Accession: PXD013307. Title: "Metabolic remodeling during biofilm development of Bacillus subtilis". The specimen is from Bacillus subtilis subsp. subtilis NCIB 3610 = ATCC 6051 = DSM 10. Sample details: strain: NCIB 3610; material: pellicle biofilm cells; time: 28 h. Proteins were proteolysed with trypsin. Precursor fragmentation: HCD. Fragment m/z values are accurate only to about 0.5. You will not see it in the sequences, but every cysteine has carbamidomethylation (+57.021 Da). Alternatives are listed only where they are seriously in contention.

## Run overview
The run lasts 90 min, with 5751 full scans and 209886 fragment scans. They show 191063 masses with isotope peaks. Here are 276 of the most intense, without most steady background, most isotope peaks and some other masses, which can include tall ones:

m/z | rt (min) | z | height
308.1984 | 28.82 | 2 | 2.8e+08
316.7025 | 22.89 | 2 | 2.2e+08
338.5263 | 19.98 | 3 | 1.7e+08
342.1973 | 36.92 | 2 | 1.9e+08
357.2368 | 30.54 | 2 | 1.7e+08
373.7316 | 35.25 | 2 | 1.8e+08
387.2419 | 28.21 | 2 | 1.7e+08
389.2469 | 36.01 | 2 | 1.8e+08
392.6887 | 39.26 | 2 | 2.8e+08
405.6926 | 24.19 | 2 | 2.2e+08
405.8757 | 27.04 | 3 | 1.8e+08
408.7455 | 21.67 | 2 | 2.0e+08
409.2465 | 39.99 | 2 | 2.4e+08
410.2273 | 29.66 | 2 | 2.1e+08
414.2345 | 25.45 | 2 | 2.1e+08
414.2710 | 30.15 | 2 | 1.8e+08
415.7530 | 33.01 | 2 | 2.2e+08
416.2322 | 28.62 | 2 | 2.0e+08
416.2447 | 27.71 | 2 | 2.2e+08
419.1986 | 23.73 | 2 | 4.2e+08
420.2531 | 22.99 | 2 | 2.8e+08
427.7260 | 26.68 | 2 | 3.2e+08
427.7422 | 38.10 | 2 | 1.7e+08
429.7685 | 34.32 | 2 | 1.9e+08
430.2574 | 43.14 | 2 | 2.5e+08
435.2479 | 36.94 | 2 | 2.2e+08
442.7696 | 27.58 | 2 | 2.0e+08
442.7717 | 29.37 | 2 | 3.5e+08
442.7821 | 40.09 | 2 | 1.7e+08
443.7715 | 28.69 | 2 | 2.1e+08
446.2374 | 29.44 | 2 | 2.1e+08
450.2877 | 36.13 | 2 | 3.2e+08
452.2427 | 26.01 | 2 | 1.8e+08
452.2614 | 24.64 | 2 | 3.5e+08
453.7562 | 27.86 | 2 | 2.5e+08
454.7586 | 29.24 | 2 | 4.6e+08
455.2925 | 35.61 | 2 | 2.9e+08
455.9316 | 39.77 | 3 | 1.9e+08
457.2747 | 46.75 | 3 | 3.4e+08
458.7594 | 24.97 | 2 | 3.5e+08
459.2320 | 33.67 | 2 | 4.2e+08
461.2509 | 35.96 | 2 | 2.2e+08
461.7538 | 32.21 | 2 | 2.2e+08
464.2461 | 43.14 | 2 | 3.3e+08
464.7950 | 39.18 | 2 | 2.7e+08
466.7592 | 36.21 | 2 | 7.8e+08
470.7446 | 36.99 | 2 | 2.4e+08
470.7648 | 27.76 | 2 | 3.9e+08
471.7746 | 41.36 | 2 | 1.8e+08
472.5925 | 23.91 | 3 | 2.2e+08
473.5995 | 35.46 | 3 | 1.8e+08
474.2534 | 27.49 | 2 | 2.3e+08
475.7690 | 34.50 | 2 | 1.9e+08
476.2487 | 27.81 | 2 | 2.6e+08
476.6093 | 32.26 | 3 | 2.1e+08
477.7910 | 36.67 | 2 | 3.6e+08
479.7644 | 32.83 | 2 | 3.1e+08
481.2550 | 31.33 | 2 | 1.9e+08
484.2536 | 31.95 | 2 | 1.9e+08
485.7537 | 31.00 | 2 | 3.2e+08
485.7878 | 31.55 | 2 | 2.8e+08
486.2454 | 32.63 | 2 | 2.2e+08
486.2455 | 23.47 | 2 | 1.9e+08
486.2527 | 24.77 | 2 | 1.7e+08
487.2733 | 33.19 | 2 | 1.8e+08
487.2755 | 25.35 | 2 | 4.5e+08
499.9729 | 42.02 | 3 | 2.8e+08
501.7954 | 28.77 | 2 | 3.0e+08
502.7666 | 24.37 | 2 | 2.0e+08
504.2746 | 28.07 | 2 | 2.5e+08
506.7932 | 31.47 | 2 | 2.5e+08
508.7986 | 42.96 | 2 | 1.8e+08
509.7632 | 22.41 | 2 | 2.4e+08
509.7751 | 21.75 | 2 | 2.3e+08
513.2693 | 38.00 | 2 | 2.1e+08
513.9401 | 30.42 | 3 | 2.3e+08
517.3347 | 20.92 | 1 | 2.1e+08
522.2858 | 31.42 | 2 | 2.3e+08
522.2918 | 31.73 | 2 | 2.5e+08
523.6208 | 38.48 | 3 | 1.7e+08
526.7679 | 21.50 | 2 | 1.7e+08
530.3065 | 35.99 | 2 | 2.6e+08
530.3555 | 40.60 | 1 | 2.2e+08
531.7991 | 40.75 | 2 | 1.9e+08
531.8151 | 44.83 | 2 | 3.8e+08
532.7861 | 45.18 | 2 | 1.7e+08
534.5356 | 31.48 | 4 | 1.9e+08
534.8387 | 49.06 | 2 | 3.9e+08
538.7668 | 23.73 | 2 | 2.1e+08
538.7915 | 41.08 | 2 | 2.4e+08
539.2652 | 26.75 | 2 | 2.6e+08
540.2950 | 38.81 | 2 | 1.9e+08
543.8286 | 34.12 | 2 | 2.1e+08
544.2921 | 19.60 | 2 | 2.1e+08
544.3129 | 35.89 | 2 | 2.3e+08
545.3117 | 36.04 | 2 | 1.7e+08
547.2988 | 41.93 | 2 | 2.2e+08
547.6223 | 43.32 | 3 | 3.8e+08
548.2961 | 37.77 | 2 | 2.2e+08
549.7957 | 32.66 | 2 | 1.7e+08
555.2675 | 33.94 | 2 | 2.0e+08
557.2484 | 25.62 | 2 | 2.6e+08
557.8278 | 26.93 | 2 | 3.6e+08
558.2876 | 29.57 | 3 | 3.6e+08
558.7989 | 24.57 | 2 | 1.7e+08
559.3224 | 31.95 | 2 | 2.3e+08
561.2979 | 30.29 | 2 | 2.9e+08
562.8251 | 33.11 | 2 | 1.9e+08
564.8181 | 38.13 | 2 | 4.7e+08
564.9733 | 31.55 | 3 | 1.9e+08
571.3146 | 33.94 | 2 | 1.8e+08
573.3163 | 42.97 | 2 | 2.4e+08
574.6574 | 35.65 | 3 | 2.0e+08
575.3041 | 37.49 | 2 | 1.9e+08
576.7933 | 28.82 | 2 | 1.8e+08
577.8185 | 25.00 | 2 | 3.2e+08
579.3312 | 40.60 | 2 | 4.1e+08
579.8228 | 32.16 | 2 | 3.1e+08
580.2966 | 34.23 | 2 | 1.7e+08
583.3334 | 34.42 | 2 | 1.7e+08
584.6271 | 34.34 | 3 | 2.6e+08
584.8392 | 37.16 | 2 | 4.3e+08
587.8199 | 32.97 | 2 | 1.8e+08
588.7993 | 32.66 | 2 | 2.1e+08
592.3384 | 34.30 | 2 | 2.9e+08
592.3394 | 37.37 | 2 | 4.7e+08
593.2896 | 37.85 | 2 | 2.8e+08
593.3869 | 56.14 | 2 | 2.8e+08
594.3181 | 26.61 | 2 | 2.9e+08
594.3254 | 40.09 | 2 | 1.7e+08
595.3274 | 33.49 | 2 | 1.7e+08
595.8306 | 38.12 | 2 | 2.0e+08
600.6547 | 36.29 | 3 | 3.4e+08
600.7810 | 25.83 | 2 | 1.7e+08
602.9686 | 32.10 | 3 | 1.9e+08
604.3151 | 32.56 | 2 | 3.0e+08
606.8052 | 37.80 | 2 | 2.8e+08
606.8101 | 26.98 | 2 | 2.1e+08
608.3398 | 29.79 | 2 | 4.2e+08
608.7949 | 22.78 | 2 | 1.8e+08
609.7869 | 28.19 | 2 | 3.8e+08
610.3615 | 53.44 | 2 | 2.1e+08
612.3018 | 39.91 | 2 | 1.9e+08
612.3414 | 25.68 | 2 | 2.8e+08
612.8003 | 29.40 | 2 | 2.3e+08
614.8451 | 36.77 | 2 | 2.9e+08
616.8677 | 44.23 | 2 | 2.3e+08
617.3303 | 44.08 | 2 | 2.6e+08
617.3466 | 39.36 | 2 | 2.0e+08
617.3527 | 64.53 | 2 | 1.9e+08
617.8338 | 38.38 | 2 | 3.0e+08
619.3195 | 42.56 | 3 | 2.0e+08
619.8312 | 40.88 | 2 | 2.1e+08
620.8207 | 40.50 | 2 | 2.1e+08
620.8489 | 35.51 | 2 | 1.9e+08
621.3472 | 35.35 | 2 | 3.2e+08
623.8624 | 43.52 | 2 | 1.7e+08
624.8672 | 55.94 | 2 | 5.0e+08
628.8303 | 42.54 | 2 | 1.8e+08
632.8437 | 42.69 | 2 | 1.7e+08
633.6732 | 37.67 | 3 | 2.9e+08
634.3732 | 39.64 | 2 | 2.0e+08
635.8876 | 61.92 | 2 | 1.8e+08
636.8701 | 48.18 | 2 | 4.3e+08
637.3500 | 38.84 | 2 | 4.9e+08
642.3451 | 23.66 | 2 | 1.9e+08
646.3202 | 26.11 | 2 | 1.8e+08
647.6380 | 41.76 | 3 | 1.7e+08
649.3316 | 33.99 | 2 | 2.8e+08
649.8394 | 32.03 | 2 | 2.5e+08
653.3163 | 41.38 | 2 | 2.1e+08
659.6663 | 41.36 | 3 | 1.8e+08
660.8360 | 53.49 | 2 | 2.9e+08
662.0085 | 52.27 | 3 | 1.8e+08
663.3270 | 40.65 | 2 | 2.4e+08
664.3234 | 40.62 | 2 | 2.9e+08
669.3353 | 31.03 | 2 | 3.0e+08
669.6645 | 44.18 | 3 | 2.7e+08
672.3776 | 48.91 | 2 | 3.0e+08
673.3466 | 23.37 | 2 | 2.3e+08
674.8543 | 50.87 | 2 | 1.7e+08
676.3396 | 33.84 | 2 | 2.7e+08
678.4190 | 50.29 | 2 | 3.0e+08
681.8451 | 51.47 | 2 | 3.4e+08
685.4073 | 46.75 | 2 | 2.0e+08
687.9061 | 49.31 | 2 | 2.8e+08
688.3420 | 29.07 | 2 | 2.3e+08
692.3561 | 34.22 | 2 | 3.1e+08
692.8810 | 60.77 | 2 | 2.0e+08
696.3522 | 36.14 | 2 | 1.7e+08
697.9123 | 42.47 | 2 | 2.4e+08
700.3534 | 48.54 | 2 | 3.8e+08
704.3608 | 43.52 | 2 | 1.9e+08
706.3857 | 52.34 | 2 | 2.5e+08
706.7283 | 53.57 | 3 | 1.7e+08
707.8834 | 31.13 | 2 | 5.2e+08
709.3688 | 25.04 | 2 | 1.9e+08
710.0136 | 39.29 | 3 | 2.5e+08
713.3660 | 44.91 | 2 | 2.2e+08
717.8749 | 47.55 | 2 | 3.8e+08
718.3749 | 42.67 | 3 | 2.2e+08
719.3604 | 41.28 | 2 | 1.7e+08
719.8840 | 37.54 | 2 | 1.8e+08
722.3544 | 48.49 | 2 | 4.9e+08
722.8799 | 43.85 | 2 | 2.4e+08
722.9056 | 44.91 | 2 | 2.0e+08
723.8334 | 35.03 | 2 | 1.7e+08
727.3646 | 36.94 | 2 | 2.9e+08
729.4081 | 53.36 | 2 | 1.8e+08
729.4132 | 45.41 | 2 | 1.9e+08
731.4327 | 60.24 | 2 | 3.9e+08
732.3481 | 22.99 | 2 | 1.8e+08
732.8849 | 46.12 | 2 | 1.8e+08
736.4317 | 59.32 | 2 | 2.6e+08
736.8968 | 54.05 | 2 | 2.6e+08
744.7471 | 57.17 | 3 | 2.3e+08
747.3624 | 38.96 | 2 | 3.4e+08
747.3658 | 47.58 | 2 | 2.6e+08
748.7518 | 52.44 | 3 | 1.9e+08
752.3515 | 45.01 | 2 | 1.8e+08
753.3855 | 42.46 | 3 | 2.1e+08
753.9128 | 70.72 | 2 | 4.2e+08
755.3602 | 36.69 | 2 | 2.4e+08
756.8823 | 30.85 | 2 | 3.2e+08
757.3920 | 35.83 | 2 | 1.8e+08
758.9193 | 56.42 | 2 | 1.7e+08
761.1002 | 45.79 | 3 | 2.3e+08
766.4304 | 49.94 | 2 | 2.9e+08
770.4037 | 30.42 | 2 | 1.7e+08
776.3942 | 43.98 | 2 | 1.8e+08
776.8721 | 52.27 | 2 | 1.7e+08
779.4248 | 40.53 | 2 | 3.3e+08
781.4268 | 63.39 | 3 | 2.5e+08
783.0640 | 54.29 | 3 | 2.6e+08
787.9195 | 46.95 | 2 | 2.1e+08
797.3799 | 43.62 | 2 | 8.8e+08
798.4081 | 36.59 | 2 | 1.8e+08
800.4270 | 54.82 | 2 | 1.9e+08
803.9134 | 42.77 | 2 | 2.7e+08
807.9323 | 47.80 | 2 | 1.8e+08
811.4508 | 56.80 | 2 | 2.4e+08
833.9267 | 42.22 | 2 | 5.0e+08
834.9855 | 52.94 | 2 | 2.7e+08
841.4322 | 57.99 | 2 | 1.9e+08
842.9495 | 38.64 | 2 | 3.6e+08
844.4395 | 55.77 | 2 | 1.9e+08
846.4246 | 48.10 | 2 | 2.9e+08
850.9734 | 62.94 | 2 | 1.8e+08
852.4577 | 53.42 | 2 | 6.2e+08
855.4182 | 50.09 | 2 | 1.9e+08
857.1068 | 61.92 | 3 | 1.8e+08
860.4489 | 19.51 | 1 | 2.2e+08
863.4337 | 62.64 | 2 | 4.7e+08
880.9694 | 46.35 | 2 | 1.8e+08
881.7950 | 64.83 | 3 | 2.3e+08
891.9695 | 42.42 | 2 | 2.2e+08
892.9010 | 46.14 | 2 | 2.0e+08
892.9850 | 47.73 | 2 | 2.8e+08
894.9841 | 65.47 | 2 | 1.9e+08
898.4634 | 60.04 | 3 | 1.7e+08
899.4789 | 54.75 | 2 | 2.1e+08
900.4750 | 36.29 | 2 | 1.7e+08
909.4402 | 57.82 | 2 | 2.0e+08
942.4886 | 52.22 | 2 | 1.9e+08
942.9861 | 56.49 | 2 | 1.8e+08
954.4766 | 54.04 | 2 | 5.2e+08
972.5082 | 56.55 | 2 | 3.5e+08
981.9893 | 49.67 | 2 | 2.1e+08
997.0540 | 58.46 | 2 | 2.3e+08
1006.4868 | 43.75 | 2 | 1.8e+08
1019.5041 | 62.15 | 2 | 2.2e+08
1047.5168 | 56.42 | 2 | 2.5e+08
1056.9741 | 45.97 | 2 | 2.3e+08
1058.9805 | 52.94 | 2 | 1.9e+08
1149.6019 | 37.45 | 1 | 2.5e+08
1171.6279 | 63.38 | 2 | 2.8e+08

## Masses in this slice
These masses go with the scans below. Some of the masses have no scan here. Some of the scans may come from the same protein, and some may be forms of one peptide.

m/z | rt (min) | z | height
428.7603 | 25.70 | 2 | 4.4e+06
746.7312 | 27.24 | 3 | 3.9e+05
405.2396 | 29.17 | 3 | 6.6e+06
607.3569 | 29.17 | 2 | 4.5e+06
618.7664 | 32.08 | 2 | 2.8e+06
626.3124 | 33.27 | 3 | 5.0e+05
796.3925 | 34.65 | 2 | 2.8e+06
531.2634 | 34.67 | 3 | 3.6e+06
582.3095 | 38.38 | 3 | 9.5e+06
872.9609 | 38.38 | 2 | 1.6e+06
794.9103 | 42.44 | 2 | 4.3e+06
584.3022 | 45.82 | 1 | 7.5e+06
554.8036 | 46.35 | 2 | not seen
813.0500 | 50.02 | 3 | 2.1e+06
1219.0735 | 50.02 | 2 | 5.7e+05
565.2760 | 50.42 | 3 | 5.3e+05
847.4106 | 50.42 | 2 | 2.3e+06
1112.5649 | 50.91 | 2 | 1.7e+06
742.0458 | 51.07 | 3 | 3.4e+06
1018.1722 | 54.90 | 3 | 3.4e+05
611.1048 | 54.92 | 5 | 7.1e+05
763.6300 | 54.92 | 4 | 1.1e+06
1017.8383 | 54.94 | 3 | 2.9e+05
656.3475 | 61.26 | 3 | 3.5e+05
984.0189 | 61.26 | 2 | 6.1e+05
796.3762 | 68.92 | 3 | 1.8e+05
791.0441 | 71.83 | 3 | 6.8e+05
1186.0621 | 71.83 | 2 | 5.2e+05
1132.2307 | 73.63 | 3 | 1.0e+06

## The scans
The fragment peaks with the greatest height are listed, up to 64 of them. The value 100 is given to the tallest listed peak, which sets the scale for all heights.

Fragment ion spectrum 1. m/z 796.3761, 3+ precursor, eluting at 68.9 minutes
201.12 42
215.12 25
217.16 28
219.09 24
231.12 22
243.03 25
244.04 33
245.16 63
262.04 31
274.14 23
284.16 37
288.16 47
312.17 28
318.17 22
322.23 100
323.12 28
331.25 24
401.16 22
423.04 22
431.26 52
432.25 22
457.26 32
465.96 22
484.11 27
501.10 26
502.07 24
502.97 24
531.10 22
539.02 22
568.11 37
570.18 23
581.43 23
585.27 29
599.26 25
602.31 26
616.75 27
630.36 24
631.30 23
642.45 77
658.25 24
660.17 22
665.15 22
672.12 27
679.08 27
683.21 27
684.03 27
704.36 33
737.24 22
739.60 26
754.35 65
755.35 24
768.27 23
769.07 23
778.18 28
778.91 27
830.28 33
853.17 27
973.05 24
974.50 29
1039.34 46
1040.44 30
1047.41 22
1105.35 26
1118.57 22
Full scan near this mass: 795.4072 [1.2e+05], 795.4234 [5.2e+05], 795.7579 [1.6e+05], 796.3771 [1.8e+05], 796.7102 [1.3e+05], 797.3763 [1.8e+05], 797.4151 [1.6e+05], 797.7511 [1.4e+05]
Fragment annotation:
y2 322.23
y3²⁺ 219.09
y4 568.11
y5 683.21
y6 754.35
y8 1039.34
y10²⁺ 642.45
b3 288.16
b4 401.16
b4²⁺ 201.12
b7 704.36
b16²⁺ 853.17
y6 isotope 755.35
y8 isotope 1040.44
Best match: TGELFGVTDALPM[Oxidation]WVADMDFR [99%]

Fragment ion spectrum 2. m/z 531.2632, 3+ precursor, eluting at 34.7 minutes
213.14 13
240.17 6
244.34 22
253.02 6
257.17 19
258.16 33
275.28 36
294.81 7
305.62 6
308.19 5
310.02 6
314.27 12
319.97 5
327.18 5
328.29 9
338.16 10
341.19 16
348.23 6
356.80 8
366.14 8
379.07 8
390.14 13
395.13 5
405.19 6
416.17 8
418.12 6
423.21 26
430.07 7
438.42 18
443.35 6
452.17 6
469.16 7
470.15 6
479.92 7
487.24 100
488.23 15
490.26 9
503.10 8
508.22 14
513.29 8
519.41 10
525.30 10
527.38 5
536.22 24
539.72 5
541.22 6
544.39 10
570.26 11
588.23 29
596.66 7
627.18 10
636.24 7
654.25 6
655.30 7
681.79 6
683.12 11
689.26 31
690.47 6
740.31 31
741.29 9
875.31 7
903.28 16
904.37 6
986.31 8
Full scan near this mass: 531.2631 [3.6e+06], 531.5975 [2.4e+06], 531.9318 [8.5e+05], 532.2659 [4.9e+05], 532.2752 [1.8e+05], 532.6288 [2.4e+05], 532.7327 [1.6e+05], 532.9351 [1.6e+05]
Fragment annotation:
y2 275.28
y3 390.14
y4 487.24
y4²⁺ 244.34
y5 588.23
y6 689.26
b3 366.14
b4 423.21
b5 536.22
b7 740.31
b8 903.28
b8²⁺ 452.17
y2-H2O 257.17
y2-NH3 258.16
y4-H2O 469.16
y5-H2O 570.26
b4-H2O 405.19
b10-H2O²⁺ 544.39
a3 338.16
a4 395.13
a5 508.22
a6 655.30
p-H2O³⁺ 525.30
y4 isotope 488.23
b7 isotope 741.29
b8 isotope 904.37
Best match: LDHGIFGYTTPDQK [99%]

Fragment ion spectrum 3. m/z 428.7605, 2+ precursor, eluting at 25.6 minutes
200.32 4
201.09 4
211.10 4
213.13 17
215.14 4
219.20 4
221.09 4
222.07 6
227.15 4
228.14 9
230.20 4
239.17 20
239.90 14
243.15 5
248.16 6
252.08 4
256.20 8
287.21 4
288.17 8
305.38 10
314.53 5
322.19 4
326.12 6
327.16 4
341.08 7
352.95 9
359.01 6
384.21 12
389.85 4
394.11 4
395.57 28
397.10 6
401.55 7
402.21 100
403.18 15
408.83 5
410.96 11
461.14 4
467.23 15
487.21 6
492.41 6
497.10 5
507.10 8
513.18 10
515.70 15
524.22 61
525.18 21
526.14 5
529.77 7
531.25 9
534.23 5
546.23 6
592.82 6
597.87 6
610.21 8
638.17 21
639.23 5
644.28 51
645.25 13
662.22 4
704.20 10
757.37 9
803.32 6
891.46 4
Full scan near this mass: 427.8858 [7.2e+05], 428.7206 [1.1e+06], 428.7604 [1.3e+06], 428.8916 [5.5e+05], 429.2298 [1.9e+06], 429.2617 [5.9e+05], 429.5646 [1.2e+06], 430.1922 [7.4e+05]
Fragment annotation:
y2 248.16
y4 402.21
y5 531.25
y6 644.28
y7 757.37
b2 213.13
b3 326.12
y2-H2O 230.20
y3-H2O 287.21
y3-NH3 288.17
y4-H2O 384.21
y5-H2O 513.18
b5-H2O 534.23
y4 isotope 403.18
y6 isotope 645.25
Best match: VILEPGTK [99%]

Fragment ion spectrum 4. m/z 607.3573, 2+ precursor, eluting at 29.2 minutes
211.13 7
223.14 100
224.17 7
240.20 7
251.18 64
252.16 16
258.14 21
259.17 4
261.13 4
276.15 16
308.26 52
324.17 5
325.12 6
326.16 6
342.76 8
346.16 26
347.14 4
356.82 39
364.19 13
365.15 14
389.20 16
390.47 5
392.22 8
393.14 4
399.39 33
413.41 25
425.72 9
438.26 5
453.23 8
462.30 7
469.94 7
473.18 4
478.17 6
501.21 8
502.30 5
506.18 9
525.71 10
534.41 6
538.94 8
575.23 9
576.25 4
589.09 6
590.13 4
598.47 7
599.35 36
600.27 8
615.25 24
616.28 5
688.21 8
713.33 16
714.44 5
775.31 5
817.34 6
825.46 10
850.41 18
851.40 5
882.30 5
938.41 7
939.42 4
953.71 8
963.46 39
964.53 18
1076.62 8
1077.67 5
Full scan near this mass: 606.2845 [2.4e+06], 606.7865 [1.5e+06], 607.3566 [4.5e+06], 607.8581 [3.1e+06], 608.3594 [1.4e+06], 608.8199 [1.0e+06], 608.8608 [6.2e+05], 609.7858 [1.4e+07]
Fragment annotation:
y2 276.15
y3 389.20
y4 502.30
y5 599.35
y6 713.33
y7 850.41
y7²⁺ 425.72
y8 963.46
y9 1076.62
y9²⁺ 538.94
b2 251.18
b3 364.19
b4 501.21
b5 615.25
b5²⁺ 308.26
b6²⁺ 356.82
b7 825.46
b7²⁺ 413.41
b8 938.41
y2-H2O 258.14
b3-H2O 346.16
a2 223.14
y5 isotope 600.27
b5 isotope 616.28
y6 isotope 714.44
y7 isotope 851.40
b8 isotope 939.42
y8 isotope 964.53
y9 isotope 1077.67
Best match: HILHNPLLEK [99%]

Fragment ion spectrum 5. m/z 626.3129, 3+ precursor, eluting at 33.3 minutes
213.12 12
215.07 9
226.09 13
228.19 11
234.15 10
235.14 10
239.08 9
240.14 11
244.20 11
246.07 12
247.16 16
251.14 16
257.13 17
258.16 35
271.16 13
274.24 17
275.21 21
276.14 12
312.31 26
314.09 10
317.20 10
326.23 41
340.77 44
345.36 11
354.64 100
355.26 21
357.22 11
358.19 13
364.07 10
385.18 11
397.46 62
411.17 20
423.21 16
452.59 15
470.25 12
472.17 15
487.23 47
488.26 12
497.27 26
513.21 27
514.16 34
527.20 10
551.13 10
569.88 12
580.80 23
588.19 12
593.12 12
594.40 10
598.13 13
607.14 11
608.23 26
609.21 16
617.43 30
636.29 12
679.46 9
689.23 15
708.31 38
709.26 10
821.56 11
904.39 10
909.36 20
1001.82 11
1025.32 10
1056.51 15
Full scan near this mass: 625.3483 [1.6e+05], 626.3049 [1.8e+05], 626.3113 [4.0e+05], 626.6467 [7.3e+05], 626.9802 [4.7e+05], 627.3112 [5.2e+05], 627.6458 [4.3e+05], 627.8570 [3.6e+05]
Relative to scan 2, the neutral mass is about 285.15 Da heavier. Recurring here: that scan's y2, y4, y4²⁺, y5 and y6. Moved by the same mass: that scan's b4 to 708.31 (b6 here).
Fragment annotation:
y2 275.21
y4 487.23
y4²⁺ 244.20
y5 588.19
y6 689.23
y8 909.36
y9 1056.51
b4 514.16
b5²⁺ 326.23
b6 708.31
b6²⁺ 354.64
b7²⁺ 411.17
b9²⁺ 513.21
y2-H2O 257.13
y4-NH3 470.25
b11-H2O²⁺ 636.29
a2 258.16
y4 isotope 488.26
b6 isotope 709.26
Best match: ERLDHGIFGYTTPDQK [99%]

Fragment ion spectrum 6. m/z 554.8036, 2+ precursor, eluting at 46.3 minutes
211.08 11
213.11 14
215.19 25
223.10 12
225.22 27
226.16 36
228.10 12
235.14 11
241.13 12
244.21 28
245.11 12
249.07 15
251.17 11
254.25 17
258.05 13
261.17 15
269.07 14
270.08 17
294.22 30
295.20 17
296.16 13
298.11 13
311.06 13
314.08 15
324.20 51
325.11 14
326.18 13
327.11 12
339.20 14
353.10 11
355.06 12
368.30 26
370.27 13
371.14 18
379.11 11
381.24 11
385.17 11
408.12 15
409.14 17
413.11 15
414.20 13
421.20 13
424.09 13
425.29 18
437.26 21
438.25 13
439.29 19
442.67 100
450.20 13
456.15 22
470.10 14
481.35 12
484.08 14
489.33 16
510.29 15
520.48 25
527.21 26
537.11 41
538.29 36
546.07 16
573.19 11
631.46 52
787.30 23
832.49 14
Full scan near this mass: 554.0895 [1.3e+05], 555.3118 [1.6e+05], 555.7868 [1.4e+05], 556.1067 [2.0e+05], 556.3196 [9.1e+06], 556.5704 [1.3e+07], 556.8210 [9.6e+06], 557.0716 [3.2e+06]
Fragment annotation: none made
Best match: no peptide assigned

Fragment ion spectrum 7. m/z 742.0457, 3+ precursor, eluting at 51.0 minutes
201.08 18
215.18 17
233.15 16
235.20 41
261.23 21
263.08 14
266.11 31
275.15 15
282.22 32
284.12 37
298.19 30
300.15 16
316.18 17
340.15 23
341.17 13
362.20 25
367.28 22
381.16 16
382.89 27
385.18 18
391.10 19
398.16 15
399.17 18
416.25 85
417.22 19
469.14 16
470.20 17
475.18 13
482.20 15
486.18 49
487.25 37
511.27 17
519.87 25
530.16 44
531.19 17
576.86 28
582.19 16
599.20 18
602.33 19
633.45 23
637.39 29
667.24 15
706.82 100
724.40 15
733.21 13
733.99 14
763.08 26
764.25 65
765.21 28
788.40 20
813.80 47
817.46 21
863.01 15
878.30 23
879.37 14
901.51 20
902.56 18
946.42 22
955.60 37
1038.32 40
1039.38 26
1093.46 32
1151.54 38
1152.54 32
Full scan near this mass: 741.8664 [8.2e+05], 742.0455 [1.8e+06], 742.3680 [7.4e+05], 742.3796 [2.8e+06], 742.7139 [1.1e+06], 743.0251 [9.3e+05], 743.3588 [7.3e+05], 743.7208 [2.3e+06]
Fragment annotation:
y4 416.25
y5 530.16
y6 667.24
y7 764.25
y7²⁺ 382.89
y8 878.30
y9 1038.32
y9²⁺ 519.87
y10 1151.54
y12²⁺ 706.82
y13²⁺ 763.08
y14²⁺ 813.80
y15²⁺ 863.01
b2 201.08
b3 316.18
b6 599.20
y4-H2O 398.16
y4-NH3 399.17
b3-H2O 298.19
b5-H2O 482.20
y4 isotope 417.22
y5 isotope 531.19
y7 isotope 765.21
y8 isotope 879.37
y9 isotope 1039.38
y10 isotope 1152.54
Best match: LSDPSVTLFILCNPHNPSGR [99%]

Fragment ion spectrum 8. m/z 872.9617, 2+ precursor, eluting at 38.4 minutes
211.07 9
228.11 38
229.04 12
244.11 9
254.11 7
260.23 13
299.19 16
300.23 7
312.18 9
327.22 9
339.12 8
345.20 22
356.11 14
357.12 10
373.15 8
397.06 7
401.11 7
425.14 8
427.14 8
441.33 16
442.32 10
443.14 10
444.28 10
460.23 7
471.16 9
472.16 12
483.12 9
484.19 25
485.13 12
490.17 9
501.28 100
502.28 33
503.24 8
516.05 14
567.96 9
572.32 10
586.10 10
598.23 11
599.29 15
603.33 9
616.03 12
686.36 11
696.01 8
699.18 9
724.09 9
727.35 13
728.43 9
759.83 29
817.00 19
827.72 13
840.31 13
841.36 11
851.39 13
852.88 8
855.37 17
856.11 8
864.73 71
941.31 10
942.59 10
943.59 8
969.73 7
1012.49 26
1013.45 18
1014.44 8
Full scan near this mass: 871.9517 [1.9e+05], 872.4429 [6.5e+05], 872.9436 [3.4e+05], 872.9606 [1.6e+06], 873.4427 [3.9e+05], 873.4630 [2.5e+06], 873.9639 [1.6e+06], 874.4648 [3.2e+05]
Fragment annotation:
y3 444.28
y4 501.28
y13²⁺ 724.09
b2 228.11
b3 299.19
b4 356.11
b5 516.05
b6 603.33
y3-NH3 427.14
y5-NH3 599.29
y6-NH3 727.35
y9-NH3 1012.49
b2-NH3 211.07
b4-NH3 339.12
b6-NH3 586.10
b7-NH3 699.18
p-NH3²⁺ 864.73
y4 isotope 502.28
y9-NH3 isotope 1013.45
Best match: LNAGCSLATLQDGLRR [99%]

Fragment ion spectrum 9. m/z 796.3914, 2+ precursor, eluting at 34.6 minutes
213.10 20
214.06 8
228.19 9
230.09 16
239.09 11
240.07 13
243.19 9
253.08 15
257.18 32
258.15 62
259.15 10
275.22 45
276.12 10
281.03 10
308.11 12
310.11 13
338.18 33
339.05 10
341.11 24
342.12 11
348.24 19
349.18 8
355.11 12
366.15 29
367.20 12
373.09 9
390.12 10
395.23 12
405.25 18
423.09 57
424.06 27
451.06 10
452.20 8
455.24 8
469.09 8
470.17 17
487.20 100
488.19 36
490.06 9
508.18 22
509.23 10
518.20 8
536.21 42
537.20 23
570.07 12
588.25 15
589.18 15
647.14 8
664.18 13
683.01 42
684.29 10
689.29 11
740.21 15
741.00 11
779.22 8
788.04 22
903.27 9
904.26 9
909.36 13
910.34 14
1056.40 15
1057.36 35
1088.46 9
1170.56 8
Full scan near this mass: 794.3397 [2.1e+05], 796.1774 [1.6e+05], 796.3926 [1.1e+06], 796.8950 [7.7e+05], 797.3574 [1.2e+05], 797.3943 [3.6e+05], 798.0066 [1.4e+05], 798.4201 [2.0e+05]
Same neutral mass as scan 2, at another charge and at about the same time. Recurring here: scan 2's b5, b7, b8, y2, y3, y4, y5 and y6.
Fragment annotation:
y2 275.22
y3 390.12
y4 487.20
y5 588.25
y6 689.29
y8 909.36
y8²⁺ 455.24
y9 1056.40
b3 366.15
b4 423.09
b5 536.21
b7 740.21
b8 903.27
y2-H2O 257.18
y3-NH3 373.09
y4-H2O 469.09
y4-NH3 470.17
b5-H2O 518.20
a3 338.18
a4 395.23
a5 508.18
y4 isotope 488.19
Best match: LDHGIFGYTTPDQK [99%]

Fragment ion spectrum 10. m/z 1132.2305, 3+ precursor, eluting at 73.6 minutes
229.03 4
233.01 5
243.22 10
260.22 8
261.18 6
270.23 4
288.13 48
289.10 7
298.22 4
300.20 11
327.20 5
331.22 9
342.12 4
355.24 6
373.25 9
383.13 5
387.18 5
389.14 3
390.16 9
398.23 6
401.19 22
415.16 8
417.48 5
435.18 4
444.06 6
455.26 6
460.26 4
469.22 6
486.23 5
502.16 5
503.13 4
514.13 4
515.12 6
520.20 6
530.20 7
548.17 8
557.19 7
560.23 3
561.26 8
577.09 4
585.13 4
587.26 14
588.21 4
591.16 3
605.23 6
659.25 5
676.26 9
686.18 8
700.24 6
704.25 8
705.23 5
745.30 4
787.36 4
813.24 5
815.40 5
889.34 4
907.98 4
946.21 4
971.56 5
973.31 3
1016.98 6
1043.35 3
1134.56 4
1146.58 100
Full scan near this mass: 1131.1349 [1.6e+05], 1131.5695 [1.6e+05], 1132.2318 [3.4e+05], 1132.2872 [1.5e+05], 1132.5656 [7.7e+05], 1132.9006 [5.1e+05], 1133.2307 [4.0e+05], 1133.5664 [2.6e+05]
Against scan 1, the neutral mass is about 1007.56 Da heavier. Recurring here: scan 1's b3, b4 and b7.
Fragment annotation:
y2 260.22
y3 331.22
y4 460.26
y5 561.26
y9 971.56
b3 288.13
b4 401.19
b5 548.17
b6 605.23
b7 704.25
y2-NH3 243.22
b4-H2O 383.13
b6-H2O 587.26
a7 676.26
y7²⁺ or a4 373.25
b6-H2O isotope 588.21
b7 isotope 705.23
Best match: TGELFGVTDALPMWVADMDFRAPEAITEALK [90%]

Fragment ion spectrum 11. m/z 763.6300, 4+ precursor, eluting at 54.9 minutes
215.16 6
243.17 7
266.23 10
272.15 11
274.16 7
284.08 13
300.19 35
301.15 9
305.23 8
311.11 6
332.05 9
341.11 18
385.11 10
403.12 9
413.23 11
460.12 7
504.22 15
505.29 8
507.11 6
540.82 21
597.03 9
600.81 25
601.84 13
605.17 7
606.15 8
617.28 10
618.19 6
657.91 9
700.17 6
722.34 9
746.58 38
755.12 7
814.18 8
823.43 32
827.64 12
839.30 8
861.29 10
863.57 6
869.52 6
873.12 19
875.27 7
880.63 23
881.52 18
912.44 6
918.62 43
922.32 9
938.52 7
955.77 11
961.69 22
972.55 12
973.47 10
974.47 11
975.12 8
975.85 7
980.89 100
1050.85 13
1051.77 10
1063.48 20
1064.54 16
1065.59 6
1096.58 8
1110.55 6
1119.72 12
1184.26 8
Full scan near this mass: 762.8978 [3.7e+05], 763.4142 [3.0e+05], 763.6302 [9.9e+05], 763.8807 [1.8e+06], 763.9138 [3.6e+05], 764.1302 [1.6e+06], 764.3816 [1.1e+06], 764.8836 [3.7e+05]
Fragment annotation:
y2 284.08
y3 341.11
y4 504.22
y5 617.28
y9 1063.48
y10²⁺ 600.81
y16²⁺ 922.32
y17²⁺ 972.55
y19²⁺ 1050.85
y20³⁺ 746.58
y23³⁺ 880.63
y24³⁺ 918.62
b3 300.19
b4 413.23
b11²⁺ 605.17
y15-H2O²⁺ 863.57
a3 272.15
y9 isotope 1064.54
Best match: LGELCLEHGVTVVSDEIHSDLMLYGHK [99%]

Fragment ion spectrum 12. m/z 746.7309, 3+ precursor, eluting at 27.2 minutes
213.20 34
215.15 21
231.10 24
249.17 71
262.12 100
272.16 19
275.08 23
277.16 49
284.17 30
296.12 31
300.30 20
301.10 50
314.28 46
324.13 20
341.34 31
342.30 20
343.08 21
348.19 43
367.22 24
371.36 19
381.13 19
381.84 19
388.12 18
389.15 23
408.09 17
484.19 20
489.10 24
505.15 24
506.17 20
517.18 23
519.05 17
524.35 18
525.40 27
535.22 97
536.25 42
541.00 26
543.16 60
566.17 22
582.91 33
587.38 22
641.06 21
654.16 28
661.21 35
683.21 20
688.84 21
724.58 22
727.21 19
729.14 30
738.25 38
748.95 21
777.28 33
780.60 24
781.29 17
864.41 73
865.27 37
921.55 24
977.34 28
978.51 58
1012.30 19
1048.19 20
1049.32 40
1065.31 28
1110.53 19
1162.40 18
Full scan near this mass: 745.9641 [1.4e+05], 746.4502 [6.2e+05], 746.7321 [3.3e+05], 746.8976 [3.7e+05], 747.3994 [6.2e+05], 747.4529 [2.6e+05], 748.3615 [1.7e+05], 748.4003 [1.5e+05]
Fragment annotation: none made
Best match: unidentified

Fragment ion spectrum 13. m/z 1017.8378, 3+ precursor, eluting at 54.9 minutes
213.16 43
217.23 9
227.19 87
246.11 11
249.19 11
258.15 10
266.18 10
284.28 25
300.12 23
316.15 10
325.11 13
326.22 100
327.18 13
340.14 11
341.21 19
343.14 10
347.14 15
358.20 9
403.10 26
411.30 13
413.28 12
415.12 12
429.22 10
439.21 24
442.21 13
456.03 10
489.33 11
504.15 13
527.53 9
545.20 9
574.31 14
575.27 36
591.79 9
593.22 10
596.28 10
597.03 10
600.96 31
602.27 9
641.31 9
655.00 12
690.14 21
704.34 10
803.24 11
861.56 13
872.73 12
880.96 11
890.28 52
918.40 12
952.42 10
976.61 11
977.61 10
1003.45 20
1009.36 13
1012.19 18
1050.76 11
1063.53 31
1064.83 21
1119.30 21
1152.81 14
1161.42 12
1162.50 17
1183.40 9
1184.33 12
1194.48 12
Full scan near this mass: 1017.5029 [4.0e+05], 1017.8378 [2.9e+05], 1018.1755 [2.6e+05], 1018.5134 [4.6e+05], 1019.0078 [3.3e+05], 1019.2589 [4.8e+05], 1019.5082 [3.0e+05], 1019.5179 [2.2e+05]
Same neutral mass as scan 11, in a different charge state and at about the same time. The peaks in common include scan 11's b3, b4, y2, y3, y4, y9, y10²⁺ and y19²⁺.
Fragment annotation:
y2 284.28
y3 341.21
y4 504.15
y7 861.56
y8 976.61
y9 1063.53
y10²⁺ 600.96
y15²⁺ 872.73
y19²⁺ 1050.76
y20²⁺ 1119.30
b3 300.12
b4 413.28
b8 952.42
b12²⁺ 655.00
b13²⁺ 704.34
b21²⁺ 1152.81
y2-H2O 266.18
Best match: LGELCLEHGVTVVSDEIHSDLMLYGHK [99%]

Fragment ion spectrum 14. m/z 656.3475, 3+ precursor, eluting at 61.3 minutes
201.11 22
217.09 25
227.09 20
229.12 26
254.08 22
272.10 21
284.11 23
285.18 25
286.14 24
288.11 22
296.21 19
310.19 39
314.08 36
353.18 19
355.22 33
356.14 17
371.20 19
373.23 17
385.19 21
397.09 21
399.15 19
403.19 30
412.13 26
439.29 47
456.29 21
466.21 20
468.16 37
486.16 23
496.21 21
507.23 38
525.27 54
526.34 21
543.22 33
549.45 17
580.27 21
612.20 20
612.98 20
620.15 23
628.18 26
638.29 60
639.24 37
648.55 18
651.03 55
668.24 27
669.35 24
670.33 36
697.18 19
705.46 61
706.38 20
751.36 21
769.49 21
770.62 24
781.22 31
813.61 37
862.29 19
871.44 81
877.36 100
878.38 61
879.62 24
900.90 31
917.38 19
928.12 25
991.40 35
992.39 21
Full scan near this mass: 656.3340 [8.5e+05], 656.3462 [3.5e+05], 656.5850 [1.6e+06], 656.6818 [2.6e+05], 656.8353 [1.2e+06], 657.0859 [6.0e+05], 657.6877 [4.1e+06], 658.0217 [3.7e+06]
Fragment annotation:
y3 397.09
y4 468.16
y6 668.24
y7 781.22
y16²⁺ 813.61
b3 285.18
b5 399.15
b8 697.18
y2-NH3 217.09
b12-H2O²⁺ 549.45
Best match: NGLGGLNAFAVTAIEAAYSK [90%]

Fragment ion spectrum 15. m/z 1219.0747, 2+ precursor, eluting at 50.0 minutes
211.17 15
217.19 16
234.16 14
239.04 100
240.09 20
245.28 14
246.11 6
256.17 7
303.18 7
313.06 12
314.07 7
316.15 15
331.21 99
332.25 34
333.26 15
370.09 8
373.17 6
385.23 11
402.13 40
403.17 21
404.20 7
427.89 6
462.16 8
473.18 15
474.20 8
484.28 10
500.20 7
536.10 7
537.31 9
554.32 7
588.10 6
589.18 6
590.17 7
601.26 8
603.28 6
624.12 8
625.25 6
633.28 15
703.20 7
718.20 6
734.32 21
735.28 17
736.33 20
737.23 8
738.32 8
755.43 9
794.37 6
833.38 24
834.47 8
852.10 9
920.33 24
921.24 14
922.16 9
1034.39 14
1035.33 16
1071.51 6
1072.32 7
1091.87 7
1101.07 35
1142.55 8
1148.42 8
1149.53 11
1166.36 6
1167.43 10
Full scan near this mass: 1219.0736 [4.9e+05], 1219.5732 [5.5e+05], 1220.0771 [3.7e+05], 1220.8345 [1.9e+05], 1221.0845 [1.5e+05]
Fragment annotation:
y2 234.16
y3 331.21
y4 402.13
y5 473.18
y6 633.28
y7 734.32
y8 833.38
y9 920.33
y11 1148.42
b2 239.04
b5 554.32
b10 1071.51
y3-H2O 313.06
y4-NH3 385.23
b5-H2O 536.10
b7-H2O 736.33
a2 211.17
b7-H2O isotope 737.23
y8 isotope 834.47
y9 isotope 921.24
Best match: HTPFASLSDDFADISVTCAAPSK [99%]

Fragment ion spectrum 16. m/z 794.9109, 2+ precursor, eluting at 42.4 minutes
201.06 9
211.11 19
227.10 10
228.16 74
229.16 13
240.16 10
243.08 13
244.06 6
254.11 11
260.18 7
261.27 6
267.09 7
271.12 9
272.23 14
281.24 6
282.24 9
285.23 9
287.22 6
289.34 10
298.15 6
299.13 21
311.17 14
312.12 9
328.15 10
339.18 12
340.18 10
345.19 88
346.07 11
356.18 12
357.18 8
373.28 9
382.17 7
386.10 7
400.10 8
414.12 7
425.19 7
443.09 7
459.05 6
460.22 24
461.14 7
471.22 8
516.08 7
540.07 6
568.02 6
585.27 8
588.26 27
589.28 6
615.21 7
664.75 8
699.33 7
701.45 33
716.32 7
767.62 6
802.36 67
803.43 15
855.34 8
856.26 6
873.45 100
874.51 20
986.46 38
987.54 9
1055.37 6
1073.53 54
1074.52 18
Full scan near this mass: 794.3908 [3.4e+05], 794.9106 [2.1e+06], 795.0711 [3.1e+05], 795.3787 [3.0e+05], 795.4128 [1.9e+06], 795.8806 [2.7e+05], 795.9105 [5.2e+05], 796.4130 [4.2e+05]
Compared with scan 8, the neutral mass is about 156.10 Da lighter. Recurring here: that scan's b2, b3, b4 and b5. Shifted by that mass: scan 8's y4 to 345.19 (y3 here).
Fragment annotation:
y3 345.19
y4 460.22
y5 588.26
y6 701.45
y7 802.36
y8 873.45
y9 986.46
y10 1073.53
b2 228.16
b3 299.13
b4 356.18
b5 516.08
b7 716.32
y8-H2O 855.34
b2-NH3 211.11
b3-H2O 281.24
b3-NH3 282.24
b4-NH3 339.18
b6-H2O 585.27
b7-NH3 699.33
a3 or y2-NH3 271.12
a4 or y3-NH3 328.15
y4 isotope 461.14
y5 isotope 589.28
y7 isotope 803.43
y8 isotope 874.51
y9 isotope 987.54
y10 isotope 1074.52
Best match: LNAGCSLATLQDGLR [99%]

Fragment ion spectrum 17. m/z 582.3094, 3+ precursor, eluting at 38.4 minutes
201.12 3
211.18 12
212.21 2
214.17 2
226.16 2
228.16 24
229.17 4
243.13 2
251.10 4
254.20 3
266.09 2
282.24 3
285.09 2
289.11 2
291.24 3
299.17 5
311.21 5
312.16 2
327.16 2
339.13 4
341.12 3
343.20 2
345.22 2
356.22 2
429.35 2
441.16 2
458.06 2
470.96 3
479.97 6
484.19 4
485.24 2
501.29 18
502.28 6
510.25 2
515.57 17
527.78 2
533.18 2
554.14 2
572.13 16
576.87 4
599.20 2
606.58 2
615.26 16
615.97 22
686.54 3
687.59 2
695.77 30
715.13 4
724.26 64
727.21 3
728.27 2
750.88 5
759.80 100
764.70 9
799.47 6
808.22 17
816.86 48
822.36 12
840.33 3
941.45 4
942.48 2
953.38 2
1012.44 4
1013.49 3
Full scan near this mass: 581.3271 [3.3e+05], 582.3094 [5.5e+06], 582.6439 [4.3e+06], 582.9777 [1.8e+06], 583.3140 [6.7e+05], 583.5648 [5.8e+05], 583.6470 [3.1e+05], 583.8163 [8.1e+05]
The same neutral mass as scan 8, at another charge and at about the same time. The peaks in common include that scan's b2, b3, b4, y4 and y13²⁺.
Fragment annotation:
y4 501.29
y8²⁺ 479.97
y9²⁺ 515.57
y10²⁺ 572.13
y11²⁺ 615.26
y12²⁺ 695.77
y13²⁺ 724.26
y14²⁺ 759.80
y15²⁺ 816.86
b2 228.16
b3 299.17
b4 356.22
y15-NH3²⁺ 808.22
b2-NH3 211.18
b4-NH3 339.13
y4 isotope 502.28
Best match: LNAGCSLATLQDGLRR [99%]

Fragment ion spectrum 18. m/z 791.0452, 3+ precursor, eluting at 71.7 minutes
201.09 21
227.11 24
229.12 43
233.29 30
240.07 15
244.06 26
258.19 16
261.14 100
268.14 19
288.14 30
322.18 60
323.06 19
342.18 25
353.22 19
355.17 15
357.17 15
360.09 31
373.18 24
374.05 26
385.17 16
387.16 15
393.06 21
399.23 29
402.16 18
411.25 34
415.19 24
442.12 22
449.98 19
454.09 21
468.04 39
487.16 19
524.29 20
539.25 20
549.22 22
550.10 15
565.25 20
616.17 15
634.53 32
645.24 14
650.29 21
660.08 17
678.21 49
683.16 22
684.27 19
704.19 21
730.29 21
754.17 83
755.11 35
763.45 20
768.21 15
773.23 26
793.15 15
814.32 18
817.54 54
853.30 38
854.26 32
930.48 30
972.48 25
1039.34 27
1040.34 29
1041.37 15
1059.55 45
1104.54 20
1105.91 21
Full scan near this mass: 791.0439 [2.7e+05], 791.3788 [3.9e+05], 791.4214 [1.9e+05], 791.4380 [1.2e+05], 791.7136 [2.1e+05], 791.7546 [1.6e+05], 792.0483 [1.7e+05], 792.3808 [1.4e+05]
Compared with scan 1, this peptide measures about 15.99 Da lighter. Recurring here: that scan's b3, b7, y2, y5, y6 and y8. Moved by the same mass, divided by the ion's charge: scan 1's y10²⁺ to 634.53.
Fragment annotation:
y2 322.18
y5 683.16
y5²⁺ 342.18
y6 754.17
y7 853.30
y8 1039.34
y10²⁺ 634.53
b3 288.14
b7 704.19
b11 1104.54
a4 373.18
y6 isotope 755.11
Best match: TGELFGVTDALPMWVADMDFR [90%]

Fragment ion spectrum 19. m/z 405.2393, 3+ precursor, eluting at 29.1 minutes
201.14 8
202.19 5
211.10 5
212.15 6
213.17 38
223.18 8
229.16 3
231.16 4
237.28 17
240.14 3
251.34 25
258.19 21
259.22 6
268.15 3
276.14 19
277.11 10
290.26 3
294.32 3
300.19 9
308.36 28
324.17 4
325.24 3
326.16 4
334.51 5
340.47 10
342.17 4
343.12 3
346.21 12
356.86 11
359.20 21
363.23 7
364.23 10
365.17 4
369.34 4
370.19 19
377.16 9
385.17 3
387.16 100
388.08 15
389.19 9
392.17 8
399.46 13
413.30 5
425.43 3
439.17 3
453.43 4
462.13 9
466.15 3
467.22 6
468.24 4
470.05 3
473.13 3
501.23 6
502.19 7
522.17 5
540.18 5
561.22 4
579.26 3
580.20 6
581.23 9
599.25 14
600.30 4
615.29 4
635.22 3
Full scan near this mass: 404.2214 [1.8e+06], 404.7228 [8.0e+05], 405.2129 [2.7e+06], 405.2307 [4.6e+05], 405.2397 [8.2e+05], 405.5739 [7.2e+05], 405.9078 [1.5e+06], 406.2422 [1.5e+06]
The same neutral mass as scan 4, in a different charge state and at about the same time. Shared peaks include scan 4's b3, b4, b5, b5²⁺, y2, y3 and y5.
Fragment annotation:
y2 276.14
y3 389.19
y5 599.25
y5²⁺ 300.19
b3 364.23
b4 501.23
b4²⁺ 251.34
b5 615.29
b5²⁺ 308.36
b3-H2O 346.21
a2 223.18
b6²⁺ or b9³⁺ 356.86
p-H2O³⁺ 399.46
y5 isotope 600.30
Best match: HILHNPLLEK [99%]

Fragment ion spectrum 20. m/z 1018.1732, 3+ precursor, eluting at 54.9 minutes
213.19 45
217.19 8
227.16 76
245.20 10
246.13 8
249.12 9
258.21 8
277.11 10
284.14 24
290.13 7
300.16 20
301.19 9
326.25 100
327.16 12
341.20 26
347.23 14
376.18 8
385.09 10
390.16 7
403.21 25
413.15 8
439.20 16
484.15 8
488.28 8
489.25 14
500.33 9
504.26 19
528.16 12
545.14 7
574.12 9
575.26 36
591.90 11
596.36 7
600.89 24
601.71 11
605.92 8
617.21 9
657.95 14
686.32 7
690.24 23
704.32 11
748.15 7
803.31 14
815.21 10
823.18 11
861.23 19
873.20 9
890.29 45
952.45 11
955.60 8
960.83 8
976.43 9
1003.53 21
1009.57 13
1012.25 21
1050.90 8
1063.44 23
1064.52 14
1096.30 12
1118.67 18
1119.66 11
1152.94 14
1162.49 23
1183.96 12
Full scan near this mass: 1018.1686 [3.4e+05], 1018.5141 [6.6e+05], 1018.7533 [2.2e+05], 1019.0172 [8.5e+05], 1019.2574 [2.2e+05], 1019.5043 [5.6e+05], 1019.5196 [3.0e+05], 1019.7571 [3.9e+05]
Fragment annotation:
y2 284.14
y3 341.20
y4 504.26
y5 617.21
y8 976.43
y9 1063.44
y10²⁺ 600.89
y14²⁺ 823.18
y19²⁺ 1050.90
b3 300.16
b4 413.15
b6 686.32
b8 952.45
b9 1009.57
b13²⁺ 704.32
b14²⁺ 748.15
b20²⁺ 1096.30
y9 isotope 1064.52
Best match: LGELCLEHGVTVVSDEIHSDLMLYGHK selected as M+1 [99%]

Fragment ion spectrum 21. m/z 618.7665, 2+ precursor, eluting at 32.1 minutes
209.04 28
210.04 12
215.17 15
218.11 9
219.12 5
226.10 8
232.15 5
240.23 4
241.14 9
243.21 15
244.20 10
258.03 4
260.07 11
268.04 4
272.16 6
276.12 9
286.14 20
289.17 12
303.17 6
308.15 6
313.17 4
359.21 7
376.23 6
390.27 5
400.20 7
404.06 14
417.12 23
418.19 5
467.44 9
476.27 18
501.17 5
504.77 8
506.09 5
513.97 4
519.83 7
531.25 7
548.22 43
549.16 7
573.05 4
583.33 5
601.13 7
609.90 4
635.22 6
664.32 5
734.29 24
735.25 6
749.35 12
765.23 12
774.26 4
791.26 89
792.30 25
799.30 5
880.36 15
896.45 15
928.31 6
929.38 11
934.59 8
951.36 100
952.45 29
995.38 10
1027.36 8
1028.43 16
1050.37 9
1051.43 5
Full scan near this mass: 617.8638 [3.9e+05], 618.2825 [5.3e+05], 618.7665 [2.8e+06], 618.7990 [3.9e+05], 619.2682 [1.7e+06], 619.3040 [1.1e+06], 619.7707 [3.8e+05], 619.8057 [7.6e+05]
Fragment annotation:
y2 289.17
y3 417.12
y4 548.22
y5 734.29
y6 791.26
y7 951.36
y7²⁺ 476.27
y8 1050.37
b3 286.14
y2-NH3 272.16
y3-NH3 400.20
y4-NH3 531.25
y6-NH3 774.26
b3-H2O 268.04
a3 258.03
p-H2O²⁺ 609.90
y4 isotope 549.16
y5 isotope 735.25
y6 isotope 792.30
y7 isotope 952.45
y8 isotope 1051.43
Best match: DAVCGWMQNR [99%]

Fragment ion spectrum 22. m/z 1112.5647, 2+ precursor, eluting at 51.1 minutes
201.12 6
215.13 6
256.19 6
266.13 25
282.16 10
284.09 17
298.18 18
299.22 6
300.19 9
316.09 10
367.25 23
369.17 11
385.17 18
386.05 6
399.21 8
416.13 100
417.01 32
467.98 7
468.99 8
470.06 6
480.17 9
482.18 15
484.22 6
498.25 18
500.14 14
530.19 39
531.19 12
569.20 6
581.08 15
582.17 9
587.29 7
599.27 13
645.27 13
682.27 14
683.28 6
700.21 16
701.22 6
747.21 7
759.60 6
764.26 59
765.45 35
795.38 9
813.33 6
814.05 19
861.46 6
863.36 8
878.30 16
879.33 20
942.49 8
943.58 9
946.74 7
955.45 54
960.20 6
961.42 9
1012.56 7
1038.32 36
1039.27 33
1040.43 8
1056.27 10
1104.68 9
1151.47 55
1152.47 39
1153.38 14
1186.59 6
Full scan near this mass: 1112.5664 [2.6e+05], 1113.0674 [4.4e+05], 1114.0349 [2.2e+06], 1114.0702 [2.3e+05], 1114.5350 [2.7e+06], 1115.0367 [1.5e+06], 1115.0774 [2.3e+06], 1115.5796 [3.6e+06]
The same neutral mass as scan 7, in a different charge state and at about the same time. Shared peaks include scan 7's b6, y4, y5, y7, y8, y9, y10 and y15²⁺.
Fragment annotation:
y4 416.13
y5 530.19
y7 764.26
y8 878.30
y9 1038.32
y10 1151.47
y15²⁺ 863.36
y17²⁺ 955.45
y18²⁺ 1012.56
b2 201.12
b3 316.09
b5 500.14
b6 599.27
b7 700.21
b8 813.33
b11 1186.59
y2-NH3 215.13
y7-NH3 747.21
b3-H2O 298.18
b5-H2O 482.18
b7-H2O 682.27
b8-H2O 795.38
b9-H2O 942.49
a4 385.17
y4 isotope 417.01
y5 isotope 531.19
b7-H2O isotope 683.28
b7 isotope 701.22
y7 isotope 765.45
y10 isotope 1152.47
Best match: LSDPSVTLFILCNPHNPSGR [99%]

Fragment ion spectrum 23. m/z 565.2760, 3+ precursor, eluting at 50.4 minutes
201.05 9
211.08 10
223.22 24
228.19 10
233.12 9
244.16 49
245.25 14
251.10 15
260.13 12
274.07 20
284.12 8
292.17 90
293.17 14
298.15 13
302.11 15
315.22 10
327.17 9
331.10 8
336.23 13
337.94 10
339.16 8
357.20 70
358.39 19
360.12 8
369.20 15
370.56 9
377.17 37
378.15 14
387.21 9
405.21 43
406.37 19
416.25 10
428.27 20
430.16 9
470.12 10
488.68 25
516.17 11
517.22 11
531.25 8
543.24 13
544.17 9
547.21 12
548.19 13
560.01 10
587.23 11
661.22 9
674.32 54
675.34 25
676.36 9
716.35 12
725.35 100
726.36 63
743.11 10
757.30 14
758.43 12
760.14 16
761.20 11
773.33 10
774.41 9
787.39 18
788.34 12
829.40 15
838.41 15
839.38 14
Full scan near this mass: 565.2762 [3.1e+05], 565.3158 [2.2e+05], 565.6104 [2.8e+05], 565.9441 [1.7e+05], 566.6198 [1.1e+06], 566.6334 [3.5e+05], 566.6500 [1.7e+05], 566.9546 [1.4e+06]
Fragment annotation:
y2 244.16
y3 357.20
y5 587.23
y6 674.32
y7 787.39
y13²⁺ 725.35
b3 360.12
y3 isotope 358.39
y6 isotope 675.34
y7 isotope 788.34
Best match: NMNEAEAFLSTELPK [99%]

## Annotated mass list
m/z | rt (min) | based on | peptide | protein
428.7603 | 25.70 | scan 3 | VILEPGTK | patB
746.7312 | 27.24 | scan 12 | unknown | -
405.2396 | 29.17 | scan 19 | HILHNPLLEK | patB
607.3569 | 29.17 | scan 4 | HILHNPLLEK | patB
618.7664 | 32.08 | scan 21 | DAVCGWMQNR | patB
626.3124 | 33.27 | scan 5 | ERLDHGIFGYTTPDQK | patB
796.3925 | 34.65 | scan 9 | LDHGIFGYTTPDQK | patB
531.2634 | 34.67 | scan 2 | LDHGIFGYTTPDQK | patB
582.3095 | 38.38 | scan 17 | LNAGCSLATLQDGLRR | patB
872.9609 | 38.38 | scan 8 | LNAGCSLATLQDGLRR | patB
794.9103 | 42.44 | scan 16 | LNAGCSLATLQDGLR | patB
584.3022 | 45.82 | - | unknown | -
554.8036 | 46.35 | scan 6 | unknown | -
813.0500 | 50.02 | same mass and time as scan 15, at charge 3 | HTPFASLSDDFADISVTCAAPSK | patB
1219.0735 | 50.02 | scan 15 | HTPFASLSDDFADISVTCAAPSK | patB
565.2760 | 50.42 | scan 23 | NMNEAEAFLSTELPK | patB
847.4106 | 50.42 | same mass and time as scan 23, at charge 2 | NMNEAEAFLSTELPK | patB
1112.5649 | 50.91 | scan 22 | LSDPSVTLFILCNPHNPSGR | patB
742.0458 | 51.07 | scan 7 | LSDPSVTLFILCNPHNPSGR | patB
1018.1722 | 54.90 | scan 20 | LGELCLEHGVTVVSDEIHSDLMLYGHK selected as M+1 | patB
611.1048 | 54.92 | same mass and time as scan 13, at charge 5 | LGELCLEHGVTVVSDEIHSDLMLYGHK | patB
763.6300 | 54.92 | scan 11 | LGELCLEHGVTVVSDEIHSDLMLYGHK | patB
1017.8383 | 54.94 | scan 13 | LGELCLEHGVTVVSDEIHSDLMLYGHK | patB
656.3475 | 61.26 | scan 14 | NGLGGLNAFAVTAIEAAYSK | patB
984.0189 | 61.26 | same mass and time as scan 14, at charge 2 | NGLGGLNAFAVTAIEAAYSK | patB
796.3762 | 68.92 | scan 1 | TGELFGVTDALPM[Oxidation]WVADMDFR | patB
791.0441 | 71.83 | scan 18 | TGELFGVTDALPMWVADMDFR | patB
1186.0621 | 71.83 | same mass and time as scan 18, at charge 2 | TGELFGVTDALPMWVADMDFR | patB
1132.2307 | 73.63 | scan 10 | TGELFGVTDALPMWVADMDFRAPEAITEALK | patB

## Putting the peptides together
- Scans 1, 2, 3, 4, 5, 7, 8, 9, 10, 11, 13, 14, 15, 16, 17, 18, 19, 20, 21, 22 and 23: 14 peptides of Cystathionine beta-lyase PatB (patB, Q08432). These scans cover residues 20-66, 69-78, 132-141, 156-175, 185-234, 264-283, 298-312, 348-355 and 366-381 of its 387 residues.